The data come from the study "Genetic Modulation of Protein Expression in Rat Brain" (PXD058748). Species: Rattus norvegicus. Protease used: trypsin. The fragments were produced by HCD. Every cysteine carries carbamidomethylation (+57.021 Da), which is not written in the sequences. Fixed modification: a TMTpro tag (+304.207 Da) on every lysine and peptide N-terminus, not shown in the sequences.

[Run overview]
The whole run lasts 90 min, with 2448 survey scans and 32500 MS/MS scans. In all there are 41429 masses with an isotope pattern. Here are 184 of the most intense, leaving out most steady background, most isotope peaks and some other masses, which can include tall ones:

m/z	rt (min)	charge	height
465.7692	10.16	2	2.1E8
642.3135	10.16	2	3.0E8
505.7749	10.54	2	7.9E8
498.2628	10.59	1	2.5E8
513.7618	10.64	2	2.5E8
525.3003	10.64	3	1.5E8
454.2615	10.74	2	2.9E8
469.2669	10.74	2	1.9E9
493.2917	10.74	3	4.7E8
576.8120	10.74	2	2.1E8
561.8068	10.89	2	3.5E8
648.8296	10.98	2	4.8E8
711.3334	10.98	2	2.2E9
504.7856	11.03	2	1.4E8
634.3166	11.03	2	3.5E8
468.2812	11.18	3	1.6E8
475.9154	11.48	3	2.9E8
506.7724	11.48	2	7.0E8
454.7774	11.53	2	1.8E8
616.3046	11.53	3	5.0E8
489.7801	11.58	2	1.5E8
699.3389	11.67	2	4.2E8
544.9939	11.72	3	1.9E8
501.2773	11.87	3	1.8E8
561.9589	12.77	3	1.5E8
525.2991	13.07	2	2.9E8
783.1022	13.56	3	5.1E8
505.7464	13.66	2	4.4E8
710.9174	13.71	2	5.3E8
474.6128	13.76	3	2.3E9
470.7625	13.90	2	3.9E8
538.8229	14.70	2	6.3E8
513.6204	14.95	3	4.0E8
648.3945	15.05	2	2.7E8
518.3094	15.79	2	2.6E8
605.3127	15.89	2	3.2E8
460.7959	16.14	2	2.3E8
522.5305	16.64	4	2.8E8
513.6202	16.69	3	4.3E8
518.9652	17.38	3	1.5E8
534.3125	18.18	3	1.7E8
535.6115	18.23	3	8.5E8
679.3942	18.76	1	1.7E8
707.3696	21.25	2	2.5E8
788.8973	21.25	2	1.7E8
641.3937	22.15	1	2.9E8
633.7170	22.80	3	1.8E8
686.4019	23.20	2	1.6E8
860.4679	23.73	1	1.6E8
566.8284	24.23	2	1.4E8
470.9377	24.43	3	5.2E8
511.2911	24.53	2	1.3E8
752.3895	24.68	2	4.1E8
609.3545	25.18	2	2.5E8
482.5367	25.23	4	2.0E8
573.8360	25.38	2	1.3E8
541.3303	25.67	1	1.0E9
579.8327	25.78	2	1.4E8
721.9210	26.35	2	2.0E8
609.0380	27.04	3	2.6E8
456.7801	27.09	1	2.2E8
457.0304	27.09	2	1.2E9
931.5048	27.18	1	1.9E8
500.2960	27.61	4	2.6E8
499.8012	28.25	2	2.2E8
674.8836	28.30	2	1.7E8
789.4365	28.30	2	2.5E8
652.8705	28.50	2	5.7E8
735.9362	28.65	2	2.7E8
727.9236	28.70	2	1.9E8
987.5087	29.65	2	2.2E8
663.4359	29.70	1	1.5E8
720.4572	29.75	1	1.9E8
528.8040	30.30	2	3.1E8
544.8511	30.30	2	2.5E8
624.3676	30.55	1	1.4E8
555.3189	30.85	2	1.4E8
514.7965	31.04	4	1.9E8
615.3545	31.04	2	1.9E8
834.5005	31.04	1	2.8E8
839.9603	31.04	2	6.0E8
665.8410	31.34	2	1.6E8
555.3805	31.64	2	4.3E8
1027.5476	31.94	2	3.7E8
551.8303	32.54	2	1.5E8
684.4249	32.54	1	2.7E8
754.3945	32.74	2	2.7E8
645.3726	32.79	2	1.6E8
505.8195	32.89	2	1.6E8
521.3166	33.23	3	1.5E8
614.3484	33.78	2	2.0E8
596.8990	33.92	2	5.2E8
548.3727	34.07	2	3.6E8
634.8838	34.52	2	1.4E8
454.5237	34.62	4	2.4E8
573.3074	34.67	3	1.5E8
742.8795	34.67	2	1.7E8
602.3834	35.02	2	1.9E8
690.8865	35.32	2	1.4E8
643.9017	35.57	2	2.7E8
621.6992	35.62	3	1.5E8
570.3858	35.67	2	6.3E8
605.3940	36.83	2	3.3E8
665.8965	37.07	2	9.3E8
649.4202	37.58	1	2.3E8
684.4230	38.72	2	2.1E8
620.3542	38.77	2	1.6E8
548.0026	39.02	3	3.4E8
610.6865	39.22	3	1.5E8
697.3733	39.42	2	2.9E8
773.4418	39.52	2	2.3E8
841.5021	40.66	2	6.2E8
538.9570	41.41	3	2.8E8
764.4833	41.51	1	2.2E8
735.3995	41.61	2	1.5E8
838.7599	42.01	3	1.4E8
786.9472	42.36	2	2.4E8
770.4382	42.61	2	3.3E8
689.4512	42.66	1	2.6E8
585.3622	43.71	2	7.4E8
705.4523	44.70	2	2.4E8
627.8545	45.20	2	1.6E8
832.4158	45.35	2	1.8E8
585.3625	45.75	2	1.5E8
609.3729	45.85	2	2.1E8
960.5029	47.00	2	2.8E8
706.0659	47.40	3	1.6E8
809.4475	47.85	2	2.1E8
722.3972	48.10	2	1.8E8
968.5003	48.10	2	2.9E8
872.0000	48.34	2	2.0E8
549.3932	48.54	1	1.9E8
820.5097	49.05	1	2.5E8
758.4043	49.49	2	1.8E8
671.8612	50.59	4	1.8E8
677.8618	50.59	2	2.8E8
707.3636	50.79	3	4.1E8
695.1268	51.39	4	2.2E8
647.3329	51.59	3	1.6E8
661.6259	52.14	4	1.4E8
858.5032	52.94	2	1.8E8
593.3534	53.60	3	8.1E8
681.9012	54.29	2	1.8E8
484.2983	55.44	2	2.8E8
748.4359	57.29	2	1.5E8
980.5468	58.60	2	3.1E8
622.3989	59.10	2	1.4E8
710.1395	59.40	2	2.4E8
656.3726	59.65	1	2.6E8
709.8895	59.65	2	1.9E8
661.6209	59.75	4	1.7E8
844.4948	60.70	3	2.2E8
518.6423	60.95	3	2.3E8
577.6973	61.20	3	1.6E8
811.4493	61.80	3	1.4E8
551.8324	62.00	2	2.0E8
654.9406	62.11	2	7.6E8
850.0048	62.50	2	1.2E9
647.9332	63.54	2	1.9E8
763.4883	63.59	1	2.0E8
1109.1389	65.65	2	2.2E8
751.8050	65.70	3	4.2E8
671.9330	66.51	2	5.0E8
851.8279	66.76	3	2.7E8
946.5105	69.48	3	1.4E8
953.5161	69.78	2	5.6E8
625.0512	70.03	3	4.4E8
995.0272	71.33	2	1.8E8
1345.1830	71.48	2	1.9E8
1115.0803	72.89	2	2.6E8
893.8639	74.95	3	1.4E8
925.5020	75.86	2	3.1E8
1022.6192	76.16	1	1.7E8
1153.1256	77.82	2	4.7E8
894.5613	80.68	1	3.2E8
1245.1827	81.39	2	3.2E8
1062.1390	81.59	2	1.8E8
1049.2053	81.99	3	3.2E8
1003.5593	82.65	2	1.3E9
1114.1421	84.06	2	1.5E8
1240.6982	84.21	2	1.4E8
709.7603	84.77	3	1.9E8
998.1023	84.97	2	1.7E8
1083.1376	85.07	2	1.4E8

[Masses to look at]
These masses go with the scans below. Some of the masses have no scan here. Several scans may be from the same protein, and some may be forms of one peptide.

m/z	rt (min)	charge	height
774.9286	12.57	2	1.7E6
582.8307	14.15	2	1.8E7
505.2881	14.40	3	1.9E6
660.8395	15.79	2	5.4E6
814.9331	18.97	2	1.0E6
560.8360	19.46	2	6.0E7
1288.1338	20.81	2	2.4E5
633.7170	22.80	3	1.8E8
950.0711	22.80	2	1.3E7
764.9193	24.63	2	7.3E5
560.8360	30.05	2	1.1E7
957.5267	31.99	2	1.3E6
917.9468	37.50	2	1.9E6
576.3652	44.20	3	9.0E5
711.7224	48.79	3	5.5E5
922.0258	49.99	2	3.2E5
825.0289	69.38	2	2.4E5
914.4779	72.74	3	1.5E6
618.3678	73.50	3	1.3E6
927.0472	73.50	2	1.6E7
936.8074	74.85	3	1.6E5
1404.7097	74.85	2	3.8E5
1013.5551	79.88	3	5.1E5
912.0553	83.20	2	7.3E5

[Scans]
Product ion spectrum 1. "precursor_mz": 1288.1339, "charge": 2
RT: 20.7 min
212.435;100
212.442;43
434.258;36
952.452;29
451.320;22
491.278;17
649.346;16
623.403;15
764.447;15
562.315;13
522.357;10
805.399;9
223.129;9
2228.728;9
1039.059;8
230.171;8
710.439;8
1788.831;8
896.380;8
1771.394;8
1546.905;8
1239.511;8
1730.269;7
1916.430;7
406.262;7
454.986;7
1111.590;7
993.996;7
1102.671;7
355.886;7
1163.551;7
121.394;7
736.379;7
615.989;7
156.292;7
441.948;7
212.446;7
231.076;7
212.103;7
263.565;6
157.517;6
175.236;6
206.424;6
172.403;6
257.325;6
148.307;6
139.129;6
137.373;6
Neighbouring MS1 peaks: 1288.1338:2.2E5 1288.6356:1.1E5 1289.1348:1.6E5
Peaks accounted for: 451.320: y1 +K, 522.357: y2 +A, 623.403: y3 +T, 710.439: y4 +S, 1111.590: y8, 434.258: b1 +E, 491.278: b2 +G, 562.315: b3 +A, 649.346: b4 +S, 736.379: b5 +S, 952.452: b7 +SE, 1163.551: b9 +PN, 805.399: b6-H2O, 406.262: a1
Peptide call: EGASSSEPNVSDSNAESTAK
How sure: 99%

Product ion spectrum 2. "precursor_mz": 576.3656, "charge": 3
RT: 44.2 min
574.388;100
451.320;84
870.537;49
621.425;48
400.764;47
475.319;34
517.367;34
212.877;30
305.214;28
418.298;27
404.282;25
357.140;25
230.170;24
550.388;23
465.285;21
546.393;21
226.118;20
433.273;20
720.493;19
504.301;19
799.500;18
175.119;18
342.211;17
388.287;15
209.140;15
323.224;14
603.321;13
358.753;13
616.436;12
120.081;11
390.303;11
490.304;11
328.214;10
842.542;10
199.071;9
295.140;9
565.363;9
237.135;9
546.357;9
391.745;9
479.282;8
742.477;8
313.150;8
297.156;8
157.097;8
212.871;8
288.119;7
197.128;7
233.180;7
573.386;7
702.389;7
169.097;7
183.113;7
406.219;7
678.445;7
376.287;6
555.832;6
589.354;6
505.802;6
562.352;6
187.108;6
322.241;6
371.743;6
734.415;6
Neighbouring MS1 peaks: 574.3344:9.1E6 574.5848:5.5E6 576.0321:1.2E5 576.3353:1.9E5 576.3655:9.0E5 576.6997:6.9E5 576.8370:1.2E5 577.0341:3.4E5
Peaks accounted for: 451.320: y1 +K, 550.388: y2 +V, 621.425: y3 +A, 720.493: y4 +V, 418.298: b1 +L, 475.319: b2 +G, 574.388: b3 +V, 742.477: b5 +PA, 799.500: b6 +G, 870.537: b7 +A, 504.301: b8²⁺ +H, 589.354: b10²⁺ +VA, 390.303: a1, 546.393: a3, 842.542: a7, 157.097: int GV, 169.097: int PA, 197.128: int VP, 209.140: int HV-CO, 226.118: int PAG, 237.135: int HV, 297.156: int PAGA, 305.214: whole tag
Peptide call: LGVPAGAHVAVK
How sure: 99%

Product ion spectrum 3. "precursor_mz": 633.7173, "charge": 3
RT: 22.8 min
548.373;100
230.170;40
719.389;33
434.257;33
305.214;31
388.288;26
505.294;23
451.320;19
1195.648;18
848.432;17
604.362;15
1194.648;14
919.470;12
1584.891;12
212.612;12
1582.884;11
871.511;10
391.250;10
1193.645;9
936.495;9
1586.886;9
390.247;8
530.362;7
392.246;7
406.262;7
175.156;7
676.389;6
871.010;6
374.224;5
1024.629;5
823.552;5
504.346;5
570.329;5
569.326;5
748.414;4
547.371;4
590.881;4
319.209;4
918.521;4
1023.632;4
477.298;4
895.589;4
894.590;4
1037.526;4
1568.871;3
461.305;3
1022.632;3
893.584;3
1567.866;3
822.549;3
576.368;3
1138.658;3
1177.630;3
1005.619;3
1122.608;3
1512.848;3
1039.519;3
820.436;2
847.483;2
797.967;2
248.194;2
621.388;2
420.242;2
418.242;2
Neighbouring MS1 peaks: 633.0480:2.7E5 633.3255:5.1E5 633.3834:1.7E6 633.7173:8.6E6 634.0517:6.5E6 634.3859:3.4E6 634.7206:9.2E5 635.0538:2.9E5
Peaks accounted for: 451.320: y1 +K, 548.373: y2 +P, 590.881: y5²⁺ +EAK, 434.257: b1 +E, 505.294: b2 +A, 604.362: b3 +V, 719.389: b4 +D, 848.432: b5 +E, 919.470: b6 +A, 676.389: b7²⁺ +K, 530.362: y2-H2O, 406.262: a1, 477.298: a2, 576.368: a3, 820.436: a5, 504.346: int AK, 748.414: int DEAK, 305.214: whole tag
Peptide call: EAVDEAKPK
How sure: 99%

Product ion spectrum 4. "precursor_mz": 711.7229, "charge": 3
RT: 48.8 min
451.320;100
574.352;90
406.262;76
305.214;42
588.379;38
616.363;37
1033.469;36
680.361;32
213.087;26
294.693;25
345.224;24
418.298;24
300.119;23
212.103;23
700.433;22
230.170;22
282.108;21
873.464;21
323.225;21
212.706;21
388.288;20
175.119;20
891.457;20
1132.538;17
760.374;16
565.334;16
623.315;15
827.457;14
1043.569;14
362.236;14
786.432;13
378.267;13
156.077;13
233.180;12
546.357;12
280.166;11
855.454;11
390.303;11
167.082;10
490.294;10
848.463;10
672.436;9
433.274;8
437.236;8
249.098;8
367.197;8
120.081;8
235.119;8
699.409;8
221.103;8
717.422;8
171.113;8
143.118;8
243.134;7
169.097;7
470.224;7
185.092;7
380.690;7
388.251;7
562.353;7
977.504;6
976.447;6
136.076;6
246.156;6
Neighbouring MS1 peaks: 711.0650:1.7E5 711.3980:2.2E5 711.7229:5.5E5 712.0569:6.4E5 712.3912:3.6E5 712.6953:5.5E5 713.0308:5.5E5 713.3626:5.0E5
Peaks accounted for: 451.320: y1 +K, 588.379: y2 +H, 294.693: y2²⁺, 717.422: y3 +E, 848.463: y4 +M, 977.504: y5 +E, 406.262: b1 +T, 574.352: b3 +PA, 786.432: b5 +PD, 873.464: b6 +S, 1043.569: b8 +LG, 699.409: y3-H2O, 855.454: b6-H2O, 378.267: a1, 546.357: a3, 282.108: int PDS-H2O, 300.119: int PDS, 470.224: int PDSLG, 305.214: whole tag
Peptide call: TPAPDSLGLEMEHK
How sure: 99%
Probable second peptide in the scan: IM[Oxidation]DPNIVGSEHYDVAR/3 at m/z 712.69, with 175.119: y1, 246.156: y2, 345.224: y3, 565.334: b2, 623.315: y5, 680.361: b3, 760.374: y6, 891.457: b5, 976.447: y8, 1033.469: y9, 1132.538: y10

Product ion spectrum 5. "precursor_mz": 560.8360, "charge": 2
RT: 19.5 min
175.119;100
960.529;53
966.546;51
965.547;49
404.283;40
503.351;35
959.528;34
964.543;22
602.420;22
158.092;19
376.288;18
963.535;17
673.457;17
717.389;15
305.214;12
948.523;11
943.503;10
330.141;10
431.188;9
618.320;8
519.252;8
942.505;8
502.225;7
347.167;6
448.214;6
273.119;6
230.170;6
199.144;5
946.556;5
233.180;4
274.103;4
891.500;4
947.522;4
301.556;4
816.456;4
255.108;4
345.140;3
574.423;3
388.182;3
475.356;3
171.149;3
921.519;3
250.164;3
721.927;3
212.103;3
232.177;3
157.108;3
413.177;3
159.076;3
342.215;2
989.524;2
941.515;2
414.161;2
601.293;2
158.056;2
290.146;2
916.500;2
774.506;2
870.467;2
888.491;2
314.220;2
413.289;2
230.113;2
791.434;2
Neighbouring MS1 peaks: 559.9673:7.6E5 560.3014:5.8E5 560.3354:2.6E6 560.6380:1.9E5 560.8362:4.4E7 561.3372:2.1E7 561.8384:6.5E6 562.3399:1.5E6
Peaks accounted for: 175.119: y1 +R, 448.214: y4 +EGS, 519.252: y5 +A, 618.320: y6 +V, 717.389: y7 +V, 404.283: b1 +V, 503.351: b2 +V, 602.420: b3 +V, 673.457: b4 +A, 946.556: b7 +EGS, 157.108: y1-H2O, 158.092: y1-NH3, 431.188: y4-NH3, 502.225: y5-NH3, 601.293: y6-NH3, 376.288: a1, 475.356: a2, 574.423: a3, 171.149: int VV-CO, 199.144: int VV, 274.103: int EGS, 345.140: int AEGS, 305.214: whole tag
Peptide call: VVVAEGSR
How sure: 65%

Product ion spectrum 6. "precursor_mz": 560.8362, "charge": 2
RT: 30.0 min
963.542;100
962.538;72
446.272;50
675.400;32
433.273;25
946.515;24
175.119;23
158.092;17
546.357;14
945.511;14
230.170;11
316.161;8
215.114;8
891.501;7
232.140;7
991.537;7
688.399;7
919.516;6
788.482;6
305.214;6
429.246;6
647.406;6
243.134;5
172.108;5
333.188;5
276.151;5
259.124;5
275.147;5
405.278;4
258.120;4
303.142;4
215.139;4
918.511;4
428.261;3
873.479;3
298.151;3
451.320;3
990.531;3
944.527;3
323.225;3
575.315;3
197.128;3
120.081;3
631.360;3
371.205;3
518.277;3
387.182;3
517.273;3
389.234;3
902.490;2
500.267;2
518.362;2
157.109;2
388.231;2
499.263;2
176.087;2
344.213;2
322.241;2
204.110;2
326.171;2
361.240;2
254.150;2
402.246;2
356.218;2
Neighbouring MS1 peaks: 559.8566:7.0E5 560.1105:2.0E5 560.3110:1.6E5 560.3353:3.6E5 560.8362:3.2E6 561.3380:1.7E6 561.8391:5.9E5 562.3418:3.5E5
Peaks accounted for: 175.119: y1 +R, 232.140: y2 +G, 333.188: y3 +T, 446.272: y4 +I, 575.315: y5 +E, 688.399: y6 +L, 433.273: b1 +Q, 546.357: b2 +L, 675.400: b3 +E, 788.482: b4 +I, 157.109: y1-H2O, 158.092: y1-NH3, 215.114: y2-NH3, 316.161: y3-NH3, 428.261: y4-H2O, 429.246: y4-NH3, 405.278: a1, 518.362: a2, 647.406: a3, 356.218: int LEI, 305.214: whole tag
Peptide call: QLEITGR
How sure: 99%

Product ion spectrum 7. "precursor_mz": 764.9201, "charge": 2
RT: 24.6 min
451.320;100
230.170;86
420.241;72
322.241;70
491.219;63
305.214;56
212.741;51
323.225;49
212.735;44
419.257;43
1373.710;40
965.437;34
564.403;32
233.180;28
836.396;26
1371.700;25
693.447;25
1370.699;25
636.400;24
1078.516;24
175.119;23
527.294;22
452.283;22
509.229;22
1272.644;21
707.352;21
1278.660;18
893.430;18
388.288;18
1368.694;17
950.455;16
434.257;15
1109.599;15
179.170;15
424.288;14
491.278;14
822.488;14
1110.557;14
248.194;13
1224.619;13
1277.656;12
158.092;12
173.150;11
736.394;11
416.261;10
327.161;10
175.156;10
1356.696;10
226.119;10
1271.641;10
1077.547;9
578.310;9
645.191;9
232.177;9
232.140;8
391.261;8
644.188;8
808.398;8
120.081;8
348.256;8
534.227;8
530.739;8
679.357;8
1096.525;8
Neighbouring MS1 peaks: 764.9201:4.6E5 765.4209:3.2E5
Peaks accounted for: 451.320: y1 +K, 564.403: y2 +L, 693.447: y3 +E, 822.488: y4 +E, 1109.599: y7 +ASE, 420.241: b1 +D, 491.278: b2 +A, 578.310: b3 +S, 707.352: b4 +E, 836.396: b5 +E, 965.437: b6 +E, 1078.516: b7 +L, 679.357: a4, 808.398: a5, 305.214: whole tag
Peptide call: DASEEELK
How sure: 99%

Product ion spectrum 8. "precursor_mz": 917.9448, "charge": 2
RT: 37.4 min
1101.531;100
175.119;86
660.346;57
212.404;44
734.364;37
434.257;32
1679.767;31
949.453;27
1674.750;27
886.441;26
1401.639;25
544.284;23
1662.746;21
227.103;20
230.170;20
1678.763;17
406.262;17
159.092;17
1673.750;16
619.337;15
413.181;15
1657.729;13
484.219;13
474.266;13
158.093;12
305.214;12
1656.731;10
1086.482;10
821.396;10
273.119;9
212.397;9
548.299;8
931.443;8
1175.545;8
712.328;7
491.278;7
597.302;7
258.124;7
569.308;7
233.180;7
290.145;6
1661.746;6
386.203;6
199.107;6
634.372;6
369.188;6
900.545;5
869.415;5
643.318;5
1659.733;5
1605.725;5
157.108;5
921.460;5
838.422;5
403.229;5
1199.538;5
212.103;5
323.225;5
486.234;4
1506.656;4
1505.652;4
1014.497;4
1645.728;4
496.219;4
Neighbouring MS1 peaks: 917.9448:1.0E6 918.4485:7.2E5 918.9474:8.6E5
Peaks accounted for: 175.119: y1 +R, 290.145: y2 +D, 403.229: y3 +L, 474.266: y4 +A, 660.346: y5 +W, 886.441: y7 +PE, 1014.497: y8 +Q, 1101.531: y9 +S, 1401.639: y13, 434.257: b1 +E, 491.278: b2 +G, 548.299: b3 +G, 619.337: b4 +A, 734.364: b5 +D, 821.396: b6 +S, 949.453: b7 +Q, 1175.545: b9 +PE, 157.108: y1-H2O, 158.093: y1-NH3, 273.119: y2-NH3, 386.203: y3-NH3, 643.318: y5-NH3, 869.415: y7-NH3, 1199.538: y10-NH3, 931.443: b7-H2O, 406.262: a1, 921.460: a7, 199.107: int PE-CO, 227.103: int PE, 258.124: int WA, 413.181: int PEW, 484.219: int PEWA, 486.234: int WALD, 597.302: int PEWAL, 712.328: int PEWALD, 159.092: imm(W), 305.214: whole tag
Peptide call: EGGADSQPEWALDR
How sure: 99%

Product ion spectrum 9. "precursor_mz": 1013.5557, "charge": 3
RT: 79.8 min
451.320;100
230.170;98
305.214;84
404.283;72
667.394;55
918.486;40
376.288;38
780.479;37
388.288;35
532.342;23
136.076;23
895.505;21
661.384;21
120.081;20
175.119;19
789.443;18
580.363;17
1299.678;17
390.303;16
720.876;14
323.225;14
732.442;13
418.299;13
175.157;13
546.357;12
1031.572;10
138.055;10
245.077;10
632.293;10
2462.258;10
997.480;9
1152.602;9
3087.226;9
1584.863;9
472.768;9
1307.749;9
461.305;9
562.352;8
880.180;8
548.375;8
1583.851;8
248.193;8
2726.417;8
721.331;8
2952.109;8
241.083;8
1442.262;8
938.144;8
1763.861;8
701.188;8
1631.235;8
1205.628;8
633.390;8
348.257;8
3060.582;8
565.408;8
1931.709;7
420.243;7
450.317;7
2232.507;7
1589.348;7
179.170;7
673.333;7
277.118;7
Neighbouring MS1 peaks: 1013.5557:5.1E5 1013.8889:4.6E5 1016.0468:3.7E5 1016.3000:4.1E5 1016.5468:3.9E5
Peaks accounted for: 451.320: y1 +K, 580.363: y2 +E, 667.394: y3 +S, 780.479: y4 +L, 895.505: y5 +D, 1152.602: y7 +EQ, 1299.678: y8 +F, 404.283: b1 +V, 532.342: b2 +Q, 661.384: b3 +E, 789.443: b4 +Q, 918.486: b5 +E, 1031.572: b6 +L, 732.442: b7²⁺ +K, 562.352: y2-H2O, 376.288: a1, 633.390: a3, 277.118: int FE, 120.081: imm(F), 305.214: whole tag
Peptide call: VQEQELKFEFEQDLSEK
How sure: 99%

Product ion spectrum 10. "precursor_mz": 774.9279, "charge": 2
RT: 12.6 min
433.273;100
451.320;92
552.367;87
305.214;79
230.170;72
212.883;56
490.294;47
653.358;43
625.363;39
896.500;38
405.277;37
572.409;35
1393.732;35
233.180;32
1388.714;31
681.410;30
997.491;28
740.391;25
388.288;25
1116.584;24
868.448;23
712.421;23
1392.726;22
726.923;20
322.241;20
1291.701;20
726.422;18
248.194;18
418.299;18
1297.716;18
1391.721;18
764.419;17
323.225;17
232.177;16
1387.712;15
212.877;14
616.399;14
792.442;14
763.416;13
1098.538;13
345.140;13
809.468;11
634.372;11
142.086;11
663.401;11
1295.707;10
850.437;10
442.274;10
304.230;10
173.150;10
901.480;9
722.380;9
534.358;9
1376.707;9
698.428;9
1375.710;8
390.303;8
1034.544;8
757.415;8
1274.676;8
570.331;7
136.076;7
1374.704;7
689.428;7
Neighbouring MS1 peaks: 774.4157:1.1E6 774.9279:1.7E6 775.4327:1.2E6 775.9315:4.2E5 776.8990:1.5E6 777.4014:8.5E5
Peaks accounted for: 451.320: y1 +K, 552.367: y2 +T, 681.410: y3 +E, 809.468: y4 +Q, 896.500: y5 +S, 1116.584: y7 +GY, 433.273: b1 +Q, 490.294: b2 +G, 653.358: b3 +Y, 740.391: b4 +S, 868.448: b5 +Q, 997.491: b6 +E, 1098.538: b7 +T, 534.358: y2-H2O, 663.401: y3-H2O, 792.442: y4-NH3, 722.380: b4-H2O, 850.437: b5-H2O, 405.277: a1, 625.363: a3, 345.140: int SQE, 136.076: imm(Y), 305.214: whole tag
Peptide call: QGYSQETK
How sure: 99%

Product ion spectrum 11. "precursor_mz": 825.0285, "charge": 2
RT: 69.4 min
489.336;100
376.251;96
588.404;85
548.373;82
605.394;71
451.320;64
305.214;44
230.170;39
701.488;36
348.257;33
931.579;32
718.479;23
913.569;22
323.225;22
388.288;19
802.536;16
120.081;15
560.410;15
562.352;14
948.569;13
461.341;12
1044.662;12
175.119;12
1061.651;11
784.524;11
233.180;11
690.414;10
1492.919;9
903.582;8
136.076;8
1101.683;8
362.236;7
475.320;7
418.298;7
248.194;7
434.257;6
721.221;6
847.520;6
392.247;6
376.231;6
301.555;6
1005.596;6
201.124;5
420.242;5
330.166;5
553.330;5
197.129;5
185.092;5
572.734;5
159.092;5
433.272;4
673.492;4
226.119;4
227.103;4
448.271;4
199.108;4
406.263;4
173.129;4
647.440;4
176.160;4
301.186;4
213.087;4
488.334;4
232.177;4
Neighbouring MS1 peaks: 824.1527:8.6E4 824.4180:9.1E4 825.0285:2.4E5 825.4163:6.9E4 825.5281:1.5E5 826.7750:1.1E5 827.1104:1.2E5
Peaks accounted for: 451.320: y1 +K, 548.373: y2 +P, 605.394: y3 +G, 718.479: y4 +I, 847.520: y5 +E, 948.569: y6 +T, 1061.651: y7 +L, 376.251: b1 +A, 489.336: b2 +L, 588.404: b3 +V, 701.488: b4 +L, 802.536: b5 +T, 931.579: b6 +E, 1044.662: b7 +I, 1101.683: b8 +G, 784.524: b5-H2O, 913.569: b6-H2O, 348.257: a1, 461.341: a2, 560.410: a3, 673.492: a4, 903.582: a6, 305.214: whole tag
Peptide call: ALVLTEIGPK
How sure: 99%

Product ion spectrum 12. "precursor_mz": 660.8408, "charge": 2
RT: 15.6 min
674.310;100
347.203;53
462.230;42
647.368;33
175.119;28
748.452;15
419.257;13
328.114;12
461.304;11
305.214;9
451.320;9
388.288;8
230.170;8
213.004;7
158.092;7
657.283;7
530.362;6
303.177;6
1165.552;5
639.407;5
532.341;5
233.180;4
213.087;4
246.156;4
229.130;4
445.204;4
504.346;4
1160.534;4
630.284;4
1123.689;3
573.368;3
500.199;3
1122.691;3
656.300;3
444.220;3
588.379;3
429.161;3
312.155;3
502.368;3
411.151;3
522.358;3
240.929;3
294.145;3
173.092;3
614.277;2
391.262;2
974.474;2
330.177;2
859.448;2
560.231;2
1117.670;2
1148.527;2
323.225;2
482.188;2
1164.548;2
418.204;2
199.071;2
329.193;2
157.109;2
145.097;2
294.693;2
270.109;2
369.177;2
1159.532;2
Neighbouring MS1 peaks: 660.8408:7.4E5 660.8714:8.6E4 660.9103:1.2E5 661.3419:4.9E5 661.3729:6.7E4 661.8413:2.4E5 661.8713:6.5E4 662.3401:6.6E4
Peaks accounted for: 175.119: y1 +R, 246.156: y2 +A, 347.203: y3 +T, 462.230: y4 +D, 674.310: y6 +PD, 419.257: b1 +N, 532.341: b2 +L, 647.368: b3 +D, 859.448: b5 +PD, 974.474: b6 +D, 157.109: y1-H2O, 158.092: y1-NH3, 229.130: y2-NH3, 329.193: y3-H2O, 330.177: y3-NH3, 444.220: y4-H2O, 445.204: y4-NH3, 560.231: y5-NH3, 656.300: y6-H2O, 657.283: y6-NH3, 391.262: a1, 504.346: a2, 145.097: int TA-CO, 173.092: int TA, 213.087: int DP, 328.114: int DPD, 429.161: int PDDT, 500.199: int PDDTA, 305.214: whole tag
Peptide call: NLDPDDTAR
How sure: 99%

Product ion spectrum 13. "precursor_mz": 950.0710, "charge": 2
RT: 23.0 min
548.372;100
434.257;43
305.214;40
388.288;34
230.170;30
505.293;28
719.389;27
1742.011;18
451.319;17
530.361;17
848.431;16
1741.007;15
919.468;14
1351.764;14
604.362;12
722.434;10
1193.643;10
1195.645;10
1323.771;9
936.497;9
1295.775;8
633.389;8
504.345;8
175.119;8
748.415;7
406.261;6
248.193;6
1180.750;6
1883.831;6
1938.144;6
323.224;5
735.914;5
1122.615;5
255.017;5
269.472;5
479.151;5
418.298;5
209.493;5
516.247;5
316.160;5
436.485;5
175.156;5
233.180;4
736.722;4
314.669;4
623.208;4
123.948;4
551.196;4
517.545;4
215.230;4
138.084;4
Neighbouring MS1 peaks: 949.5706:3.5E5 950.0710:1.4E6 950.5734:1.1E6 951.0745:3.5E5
Same neutral mass as scan 3, at another charge and at about the same time. Shared peaks include that scan's b1, b2, b3, b4, b5, b6, y1 and y2.
Peaks accounted for: 451.319: y1 +K, 548.372: y2 +P, 1180.750: y5 +EAK, 1295.775: y6 +D, 434.257: b1 +E, 505.293: b2 +A, 604.362: b3 +V, 719.389: b4 +D, 848.431: b5 +E, 919.468: b6 +A, 1351.764: b7 +K, 530.361: y2-H2O, 406.261: a1, 1323.771: a7, 504.345: int AK, 633.389: int EAK, 748.415: int DEAK, 305.214: whole tag
Peptide call: EAVDEAKPK
How sure: 99%

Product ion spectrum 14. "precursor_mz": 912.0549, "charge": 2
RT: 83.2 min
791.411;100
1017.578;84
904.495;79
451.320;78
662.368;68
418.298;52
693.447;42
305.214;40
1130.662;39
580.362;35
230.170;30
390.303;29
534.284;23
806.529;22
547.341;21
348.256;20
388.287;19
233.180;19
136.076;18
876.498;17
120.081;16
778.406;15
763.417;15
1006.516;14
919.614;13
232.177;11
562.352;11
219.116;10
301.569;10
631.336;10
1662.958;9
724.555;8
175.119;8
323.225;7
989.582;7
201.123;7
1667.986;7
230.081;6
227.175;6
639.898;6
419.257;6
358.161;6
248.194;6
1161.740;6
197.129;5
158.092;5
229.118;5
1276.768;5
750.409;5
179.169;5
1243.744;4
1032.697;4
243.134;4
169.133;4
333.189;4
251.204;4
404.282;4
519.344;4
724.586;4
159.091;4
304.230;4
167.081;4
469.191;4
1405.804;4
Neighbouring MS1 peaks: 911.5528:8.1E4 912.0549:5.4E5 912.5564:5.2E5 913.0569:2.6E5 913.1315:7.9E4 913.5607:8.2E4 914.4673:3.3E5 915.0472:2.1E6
Peaks accounted for: 451.320: y1 +K, 580.362: y2 +E, 693.447: y3 +L, 806.529: y4 +L, 919.614: y5 +L, 1032.697: y6 +I, 1161.740: y7 +E, 1276.768: y8 +D, 1405.804: y9 +E, 418.298: b1 +L, 547.341: b2 +E, 662.368: b3 +D, 791.411: b4 +E, 904.495: b5 +I, 1017.578: b6 +L, 1130.662: b7 +L, 1243.744: b8 +L, 562.352: y2-H2O, 390.303: a1, 519.344: a2, 763.417: a4, 876.498: a5, 989.582: a6, 227.175: int IL, 243.134: int EI, 358.161: int DEI, 305.214: whole tag
Peptide call: LEDEILLLEK
How sure: 99%

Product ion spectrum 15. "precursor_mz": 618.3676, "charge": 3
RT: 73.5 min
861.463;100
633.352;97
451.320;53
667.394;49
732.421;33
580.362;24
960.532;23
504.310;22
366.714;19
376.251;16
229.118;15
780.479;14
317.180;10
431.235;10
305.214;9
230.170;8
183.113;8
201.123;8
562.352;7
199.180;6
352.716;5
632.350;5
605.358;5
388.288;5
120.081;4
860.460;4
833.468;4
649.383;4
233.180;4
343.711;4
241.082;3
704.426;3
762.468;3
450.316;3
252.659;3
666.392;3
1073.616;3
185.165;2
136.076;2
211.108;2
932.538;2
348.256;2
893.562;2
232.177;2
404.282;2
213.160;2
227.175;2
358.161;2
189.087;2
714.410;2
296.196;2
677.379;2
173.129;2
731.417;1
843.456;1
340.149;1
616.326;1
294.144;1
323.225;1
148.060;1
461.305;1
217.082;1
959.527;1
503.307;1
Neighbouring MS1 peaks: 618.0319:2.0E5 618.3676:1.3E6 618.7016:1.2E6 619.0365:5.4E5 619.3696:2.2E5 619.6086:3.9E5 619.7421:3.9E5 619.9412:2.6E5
Peaks accounted for: 451.320: y1 +K, 580.362: y2 +E, 667.394: y3 +S, 780.479: y4 +L, 893.562: y5 +L, 376.251: b1 +A, 504.310: b2 +Q, 633.352: b3 +E, 732.421: b4 +V, 861.463: b5 +E, 960.532: b6 +V, 1073.616: b7 +L, 562.352: y2-H2O, 649.383: y3-H2O, 762.468: y4-H2O, 666.392: y9-H2O²⁺, 616.326: b3-NH3, 714.410: b4-H2O, 843.456: b5-H2O, 348.256: a1, 605.358: a3, 704.426: a4, 833.468: a5, 932.538: a6, 173.129: int LS-CO, 183.113: int LS-H2O, 185.165: int VL-CO, 189.087: int SE-CO, 199.180: int LL-CO, 201.123: int LS, 211.108: int EV-H2O, 213.160: int VL, 217.082: int SE, 227.175: int LL, 229.118: int EV, 340.149: int EVE-H2O, 358.161: int EVE, 305.214: whole tag
Peptide call: AQEVEVLLSEK
How sure: 99%

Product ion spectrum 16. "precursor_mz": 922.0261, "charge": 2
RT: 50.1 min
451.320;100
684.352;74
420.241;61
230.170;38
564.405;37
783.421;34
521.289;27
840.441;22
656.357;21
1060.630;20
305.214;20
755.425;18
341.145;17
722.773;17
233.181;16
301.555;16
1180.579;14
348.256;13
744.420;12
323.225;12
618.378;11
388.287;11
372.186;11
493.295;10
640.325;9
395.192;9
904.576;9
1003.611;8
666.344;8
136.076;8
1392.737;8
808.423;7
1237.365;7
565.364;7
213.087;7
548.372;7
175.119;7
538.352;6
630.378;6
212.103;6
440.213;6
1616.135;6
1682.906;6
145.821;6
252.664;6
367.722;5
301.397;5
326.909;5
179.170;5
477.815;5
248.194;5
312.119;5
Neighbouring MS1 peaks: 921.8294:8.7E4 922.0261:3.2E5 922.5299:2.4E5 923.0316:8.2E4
Peaks accounted for: 451.320: y1 +K, 564.405: y2 +L, 1003.611: y6, 1060.630: y7 +G, 420.241: b1 +D, 521.289: b2 +T, 684.352: b3 +Y, 783.421: b4 +V, 840.441: b5 +G, 1180.579: b8 +PNE, 1392.737: b10 +VL, 666.344: b3-H2O, 493.295: a2, 656.357: a3, 755.425: a4, 212.103: int PN, 341.145: int PNE, 440.213: int PNEV, 136.076: imm(Y), 305.214: whole tag
Peptide call: DTYVGPNEVLK
How sure: 99%

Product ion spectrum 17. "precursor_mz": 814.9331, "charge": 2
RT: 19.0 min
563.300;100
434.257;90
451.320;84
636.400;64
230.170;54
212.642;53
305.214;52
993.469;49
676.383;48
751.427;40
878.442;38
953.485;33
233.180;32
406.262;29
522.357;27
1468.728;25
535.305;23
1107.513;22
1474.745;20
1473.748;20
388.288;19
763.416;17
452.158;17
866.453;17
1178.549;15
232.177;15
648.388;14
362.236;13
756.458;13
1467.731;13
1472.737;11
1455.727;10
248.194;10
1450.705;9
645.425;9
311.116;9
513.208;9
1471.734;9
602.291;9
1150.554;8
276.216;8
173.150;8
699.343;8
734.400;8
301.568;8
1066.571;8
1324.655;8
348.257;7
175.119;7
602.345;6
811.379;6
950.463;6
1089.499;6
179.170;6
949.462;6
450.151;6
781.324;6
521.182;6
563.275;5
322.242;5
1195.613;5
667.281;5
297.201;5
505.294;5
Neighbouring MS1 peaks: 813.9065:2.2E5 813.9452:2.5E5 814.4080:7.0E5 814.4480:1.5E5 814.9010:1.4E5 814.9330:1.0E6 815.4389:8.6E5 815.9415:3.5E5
Peaks accounted for: 451.320: y1 +K, 522.357: y2 +A, 636.400: y3 +N, 751.427: y4 +D, 866.453: y5 +D, 953.485: y6 +S, 1066.571: y7 +I, 1195.613: y8 +E, 434.257: b1 +E, 563.300: b2 +E, 676.383: b3 +I, 763.416: b4 +S, 878.442: b5 +D, 993.469: b6 +D, 1107.513: b7 +N, 1178.549: b8 +A, 734.400: y4-NH3, 1089.499: b7-H2O, 406.262: a1, 535.305: a2, 648.388: a3, 1150.554: a8, 305.214: whole tag
Peptide call: EEISDDNAK
How sure: 99%

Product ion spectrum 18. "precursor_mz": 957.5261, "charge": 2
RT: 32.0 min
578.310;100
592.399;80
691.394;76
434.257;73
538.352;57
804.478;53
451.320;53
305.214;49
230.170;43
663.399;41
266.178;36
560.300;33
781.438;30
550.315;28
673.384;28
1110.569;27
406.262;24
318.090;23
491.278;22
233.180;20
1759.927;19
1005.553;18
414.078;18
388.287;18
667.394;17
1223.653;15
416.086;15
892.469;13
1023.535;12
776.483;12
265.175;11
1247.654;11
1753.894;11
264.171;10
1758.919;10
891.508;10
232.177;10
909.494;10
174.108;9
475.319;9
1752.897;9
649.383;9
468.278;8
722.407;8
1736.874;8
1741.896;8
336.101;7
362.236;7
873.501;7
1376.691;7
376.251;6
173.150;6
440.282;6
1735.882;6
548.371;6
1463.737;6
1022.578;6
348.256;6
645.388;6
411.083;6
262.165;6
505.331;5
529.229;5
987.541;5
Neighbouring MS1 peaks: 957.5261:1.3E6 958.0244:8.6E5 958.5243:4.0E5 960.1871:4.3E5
Peaks accounted for: 451.320: y1 +K, 538.352: y2 +S, 667.394: y3 +E, 781.438: y4 +N, 909.494: y5 +Q, 1023.535: y6 +N, 1110.569: y7 +S, 1223.653: y8 +L, 434.257: b1 +E, 491.278: b2 +G, 578.310: b3 +S, 691.394: b4 +I, 804.478: b5 +L, 891.508: b6 +S, 1005.553: b7 +N, 1247.654: b9 +QN, 1376.691: b10 +E, 1463.737: b11 +S, 649.383: y3-H2O, 892.469: y5-NH3, 560.300: b3-H2O, 673.384: b4-H2O, 873.501: b6-H2O, 987.541: b7-H2O, 406.262: a1, 550.315: a3, 663.399: a4, 776.483: a5, 305.214: whole tag
Peptide call: EGSILSNQNESK
How sure: 99%

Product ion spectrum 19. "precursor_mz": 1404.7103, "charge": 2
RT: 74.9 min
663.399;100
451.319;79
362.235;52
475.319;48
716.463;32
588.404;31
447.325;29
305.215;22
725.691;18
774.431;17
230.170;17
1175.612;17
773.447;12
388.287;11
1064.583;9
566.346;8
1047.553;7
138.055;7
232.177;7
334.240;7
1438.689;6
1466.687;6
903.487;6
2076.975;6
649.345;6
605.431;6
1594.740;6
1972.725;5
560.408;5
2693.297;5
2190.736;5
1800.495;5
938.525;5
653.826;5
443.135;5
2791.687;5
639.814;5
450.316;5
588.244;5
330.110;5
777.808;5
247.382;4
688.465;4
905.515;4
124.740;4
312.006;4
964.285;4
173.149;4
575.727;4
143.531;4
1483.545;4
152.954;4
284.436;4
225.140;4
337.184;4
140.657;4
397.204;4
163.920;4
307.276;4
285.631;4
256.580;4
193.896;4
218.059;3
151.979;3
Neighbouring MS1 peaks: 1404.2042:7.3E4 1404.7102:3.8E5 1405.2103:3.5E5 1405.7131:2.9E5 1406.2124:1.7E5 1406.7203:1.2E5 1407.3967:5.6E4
Peaks accounted for: 451.319: y1 +K, 566.346: y2 +D, 663.399: y3 +P, 938.525: y5 +FQ, 362.235: b1 +G, 475.319: b2 +I, 588.404: b3 +L, 716.463: b4 +Q, 1047.553: b7 +GCN, 1175.612: b8 +Q, 1466.687: b10 +MC, 1594.740: b12 +AG, 773.447: y4-H2O, 774.431: y4-NH3, 334.240: a1, 447.325: a2, 560.408: a3, 688.465: a4, 1438.689: a10, 218.059: int GC, 305.215: whole tag
Peptide call: GILQGCNQMCAGYLFQPDK
How sure: 99%

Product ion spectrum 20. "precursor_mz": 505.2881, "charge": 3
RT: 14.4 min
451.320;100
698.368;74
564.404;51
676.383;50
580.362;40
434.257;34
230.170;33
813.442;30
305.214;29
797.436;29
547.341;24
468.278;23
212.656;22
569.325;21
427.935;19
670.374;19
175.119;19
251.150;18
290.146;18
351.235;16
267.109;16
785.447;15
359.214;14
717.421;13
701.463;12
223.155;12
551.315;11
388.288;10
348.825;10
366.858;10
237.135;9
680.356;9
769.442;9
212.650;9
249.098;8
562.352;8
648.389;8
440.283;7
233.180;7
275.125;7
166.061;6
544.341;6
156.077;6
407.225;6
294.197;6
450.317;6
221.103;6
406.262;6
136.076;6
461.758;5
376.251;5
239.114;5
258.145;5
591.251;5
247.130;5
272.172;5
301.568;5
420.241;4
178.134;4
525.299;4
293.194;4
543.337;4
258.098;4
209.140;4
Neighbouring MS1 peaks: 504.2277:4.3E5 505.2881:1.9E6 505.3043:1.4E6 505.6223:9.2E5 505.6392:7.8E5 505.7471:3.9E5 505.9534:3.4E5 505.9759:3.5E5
Peaks accounted for: 451.320: y1 +K, 580.362: y2 +E, 717.421: y3 +H, 359.214: y3²⁺, 468.278: b1 +Y, 569.325: b2 +T, 698.368: b3 +E, 797.436: b4 +V, 562.352: y2-H2O, 551.315: b2-H2O, 680.356: b3-H2O, 440.283: a1, 670.374: a3, 769.442: a4, 136.076: imm(Y), 305.214: whole tag
Peptide call: YTEVHEK
How sure: 98%

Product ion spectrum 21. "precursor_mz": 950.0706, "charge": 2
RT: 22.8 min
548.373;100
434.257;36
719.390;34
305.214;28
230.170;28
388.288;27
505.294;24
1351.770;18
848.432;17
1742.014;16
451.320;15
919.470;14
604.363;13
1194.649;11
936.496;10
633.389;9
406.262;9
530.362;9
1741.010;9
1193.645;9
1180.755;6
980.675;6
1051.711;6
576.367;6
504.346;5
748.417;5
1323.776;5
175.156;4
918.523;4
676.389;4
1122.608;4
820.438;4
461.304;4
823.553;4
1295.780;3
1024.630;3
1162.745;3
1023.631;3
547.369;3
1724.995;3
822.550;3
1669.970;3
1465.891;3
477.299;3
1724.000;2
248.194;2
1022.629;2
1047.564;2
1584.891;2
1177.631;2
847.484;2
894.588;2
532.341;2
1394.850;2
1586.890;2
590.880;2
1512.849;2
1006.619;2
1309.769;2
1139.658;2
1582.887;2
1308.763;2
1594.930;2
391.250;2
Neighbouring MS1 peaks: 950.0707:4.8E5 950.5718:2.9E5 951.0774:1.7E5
The same precursor as scan 13 and at about the same time. The peaks in common include scan 13's b4, b5, b6, b7, y1, y2, y5 and y6.
Peaks accounted for: 451.320: y1 +K, 548.373: y2 +P, 980.675: y3 +K, 1051.711: y4 +A, 1180.755: y5 +E, 590.880: y5²⁺, 1295.780: y6 +D, 1394.850: y7 +V, 1465.891: y8 +A, 434.257: b1 +E, 505.294: b2 +A, 604.363: b3 +V, 719.390: b4 +D, 848.432: b5 +E, 919.470: b6 +A, 1351.770: b7 +K, 676.389: b7²⁺, 530.362: y2-H2O, 1162.745: y5-H2O, 406.262: a1, 477.299: a2, 576.367: a3, 820.438: a5, 1323.776: a7, 504.346: int AK, 633.389: int EAK, 748.417: int DEAK, 305.214: whole tag
Peptide call: EAVDEAKPK
How sure: 99%

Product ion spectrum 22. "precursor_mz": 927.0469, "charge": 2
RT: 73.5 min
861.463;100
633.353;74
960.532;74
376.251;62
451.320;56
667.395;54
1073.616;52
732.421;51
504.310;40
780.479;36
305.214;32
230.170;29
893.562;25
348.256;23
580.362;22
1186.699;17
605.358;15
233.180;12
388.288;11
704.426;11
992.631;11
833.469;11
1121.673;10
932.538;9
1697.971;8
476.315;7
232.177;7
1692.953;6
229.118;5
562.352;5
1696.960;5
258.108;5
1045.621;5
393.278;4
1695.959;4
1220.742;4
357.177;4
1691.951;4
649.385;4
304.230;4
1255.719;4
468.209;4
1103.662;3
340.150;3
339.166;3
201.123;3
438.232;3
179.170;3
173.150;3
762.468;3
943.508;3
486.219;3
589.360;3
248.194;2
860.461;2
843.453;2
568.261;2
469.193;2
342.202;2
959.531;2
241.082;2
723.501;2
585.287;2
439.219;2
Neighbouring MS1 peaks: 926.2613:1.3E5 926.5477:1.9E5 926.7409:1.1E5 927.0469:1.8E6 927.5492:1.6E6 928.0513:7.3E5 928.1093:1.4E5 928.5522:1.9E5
Same neutral mass as scan 15, at another charge and at about the same time. Shared peaks include that scan's b5, b6, b7, y1, y2, y3, y4 and y5.
Peaks accounted for: 451.320: y1 +K, 580.362: y2 +E, 667.395: y3 +S, 780.479: y4 +L, 893.562: y5 +L, 992.631: y6 +V, 1121.673: y7 +E, 1220.742: y8 +V, 376.251: b1 +A, 504.310: b2 +Q, 633.353: b3 +E, 732.421: b4 +V, 861.463: b5 +E, 960.532: b6 +V, 1073.616: b7 +L, 1186.699: b8 +L, 562.352: y2-H2O, 649.385: y3-H2O, 762.468: y4-H2O, 1103.662: y7-H2O, 843.453: b5-H2O, 943.508: b6-NH3, 1255.719: b9-H2O, 348.256: a1, 476.315: a2, 605.358: a3, 704.426: a4, 833.469: a5, 932.538: a6, 1045.621: a7, 201.123: int LS, 229.118: int EV, 258.108: int QE, 339.166: int QEV-H2O, 342.202: int EVL, 357.177: int QEV, 486.219: int QEVE, 305.214: whole tag
Peptide call: AQEVEVLLSEK
How sure: 99%

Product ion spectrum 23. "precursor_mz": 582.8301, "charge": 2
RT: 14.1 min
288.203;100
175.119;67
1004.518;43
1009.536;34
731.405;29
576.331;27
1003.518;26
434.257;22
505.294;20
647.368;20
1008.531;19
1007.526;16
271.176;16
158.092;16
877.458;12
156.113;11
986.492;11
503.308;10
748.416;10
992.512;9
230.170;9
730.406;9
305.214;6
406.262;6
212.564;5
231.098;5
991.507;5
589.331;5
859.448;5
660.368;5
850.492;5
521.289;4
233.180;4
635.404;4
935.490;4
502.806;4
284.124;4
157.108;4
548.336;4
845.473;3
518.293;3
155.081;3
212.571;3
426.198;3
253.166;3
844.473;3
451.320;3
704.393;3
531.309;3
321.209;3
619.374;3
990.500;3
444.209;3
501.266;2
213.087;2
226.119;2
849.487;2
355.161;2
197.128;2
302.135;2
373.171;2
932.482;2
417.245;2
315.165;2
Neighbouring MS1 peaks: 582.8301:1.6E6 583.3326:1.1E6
Peaks accounted for: 175.119: y1 +R, 288.203: y2 +I, 417.245: y3 +E, 518.293: y4 +T, 589.331: y5 +A, 660.368: y6 +A, 731.405: y7 +A, 434.257: b1 +E, 505.294: b2 +A, 576.331: b3 +A, 647.368: b4 +A, 748.416: b5 +T, 877.458: b6 +E, 157.108: y1-H2O, 158.092: y1-NH3, 271.176: y2-NH3, 501.266: y4-NH3, 730.406: b5-H2O, 859.448: b6-H2O, 406.262: a1, 548.336: a3, 619.374: a4, 213.087: int TE-H2O, 231.098: int TE, 284.124: int ATE-H2O, 302.135: int ATE, 315.165: int AAAT, 373.171: int AATE, 305.214: whole tag
Peptide call: EAAATEIR
How sure: 99%

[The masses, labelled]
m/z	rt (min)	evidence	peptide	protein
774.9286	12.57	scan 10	QGYSQETK	Ptar1
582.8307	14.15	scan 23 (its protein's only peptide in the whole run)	EAAATEIR	Ctbp2 (rests on one peptide)
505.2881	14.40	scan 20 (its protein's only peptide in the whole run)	YTEVHEK	Ptpn23 (rests on one peptide)
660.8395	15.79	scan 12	NLDPDDTAR	Shank2
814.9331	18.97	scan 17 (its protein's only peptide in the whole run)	EEISDDNAK	Dvl3 (rests on one peptide)
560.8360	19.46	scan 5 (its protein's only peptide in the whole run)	VVVAEGSR (uncertain)	RCG45770 (A6JTZ8), if the peptide is right (rests on one peptide)
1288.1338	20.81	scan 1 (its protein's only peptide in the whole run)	EGASSSEPNVSDSNAESTAK	Dgkg (rests on one peptide)
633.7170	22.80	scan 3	EAVDEAKPK	Gap43
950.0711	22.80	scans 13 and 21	EAVDEAKPK	Gap43
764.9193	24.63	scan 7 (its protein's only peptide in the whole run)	DASEEELK	Dnajc21 (rests on one peptide)
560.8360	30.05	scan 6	QLEITGR	Stx1a (or a close relative)
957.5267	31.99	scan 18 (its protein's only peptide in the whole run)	EGSILSNQNESK	Dffa (rests on one peptide)
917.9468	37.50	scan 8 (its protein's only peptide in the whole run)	EGGADSQPEWALDR	P4htm (rests on one peptide)
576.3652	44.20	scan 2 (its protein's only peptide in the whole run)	LGVPAGAHVAVK	Nol9 (rests on one peptide)
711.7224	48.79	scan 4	TPAPDSLGLEMEHK	Ptar1
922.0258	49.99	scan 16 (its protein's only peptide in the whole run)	DTYVGPNEVLK	Tasor (rests on one peptide)
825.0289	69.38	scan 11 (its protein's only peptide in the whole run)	ALVLTEIGPK	Impa2 (rests on one peptide)
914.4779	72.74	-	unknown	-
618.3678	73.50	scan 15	AQEVEVLLSEK	Gripap1
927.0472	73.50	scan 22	AQEVEVLLSEK	Gripap1
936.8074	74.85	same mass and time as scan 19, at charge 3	GILQGCNQMCAGYLFQPDK	Gad1
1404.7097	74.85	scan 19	GILQGCNQMCAGYLFQPDK	Gad1
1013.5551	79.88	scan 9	VQEQELKFEFEQDLSEK	Immt
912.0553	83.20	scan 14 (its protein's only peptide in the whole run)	LEDEILLLEK	Mia2 (rests on one peptide)

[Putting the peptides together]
- Scans 4 and 10: 2 peptides of Protein prenyltransferase alpha subunit repeat containing 1 (Ptar1, D3ZWG9). These scans cover residues 454-461 and 466-479 of its 509 residues.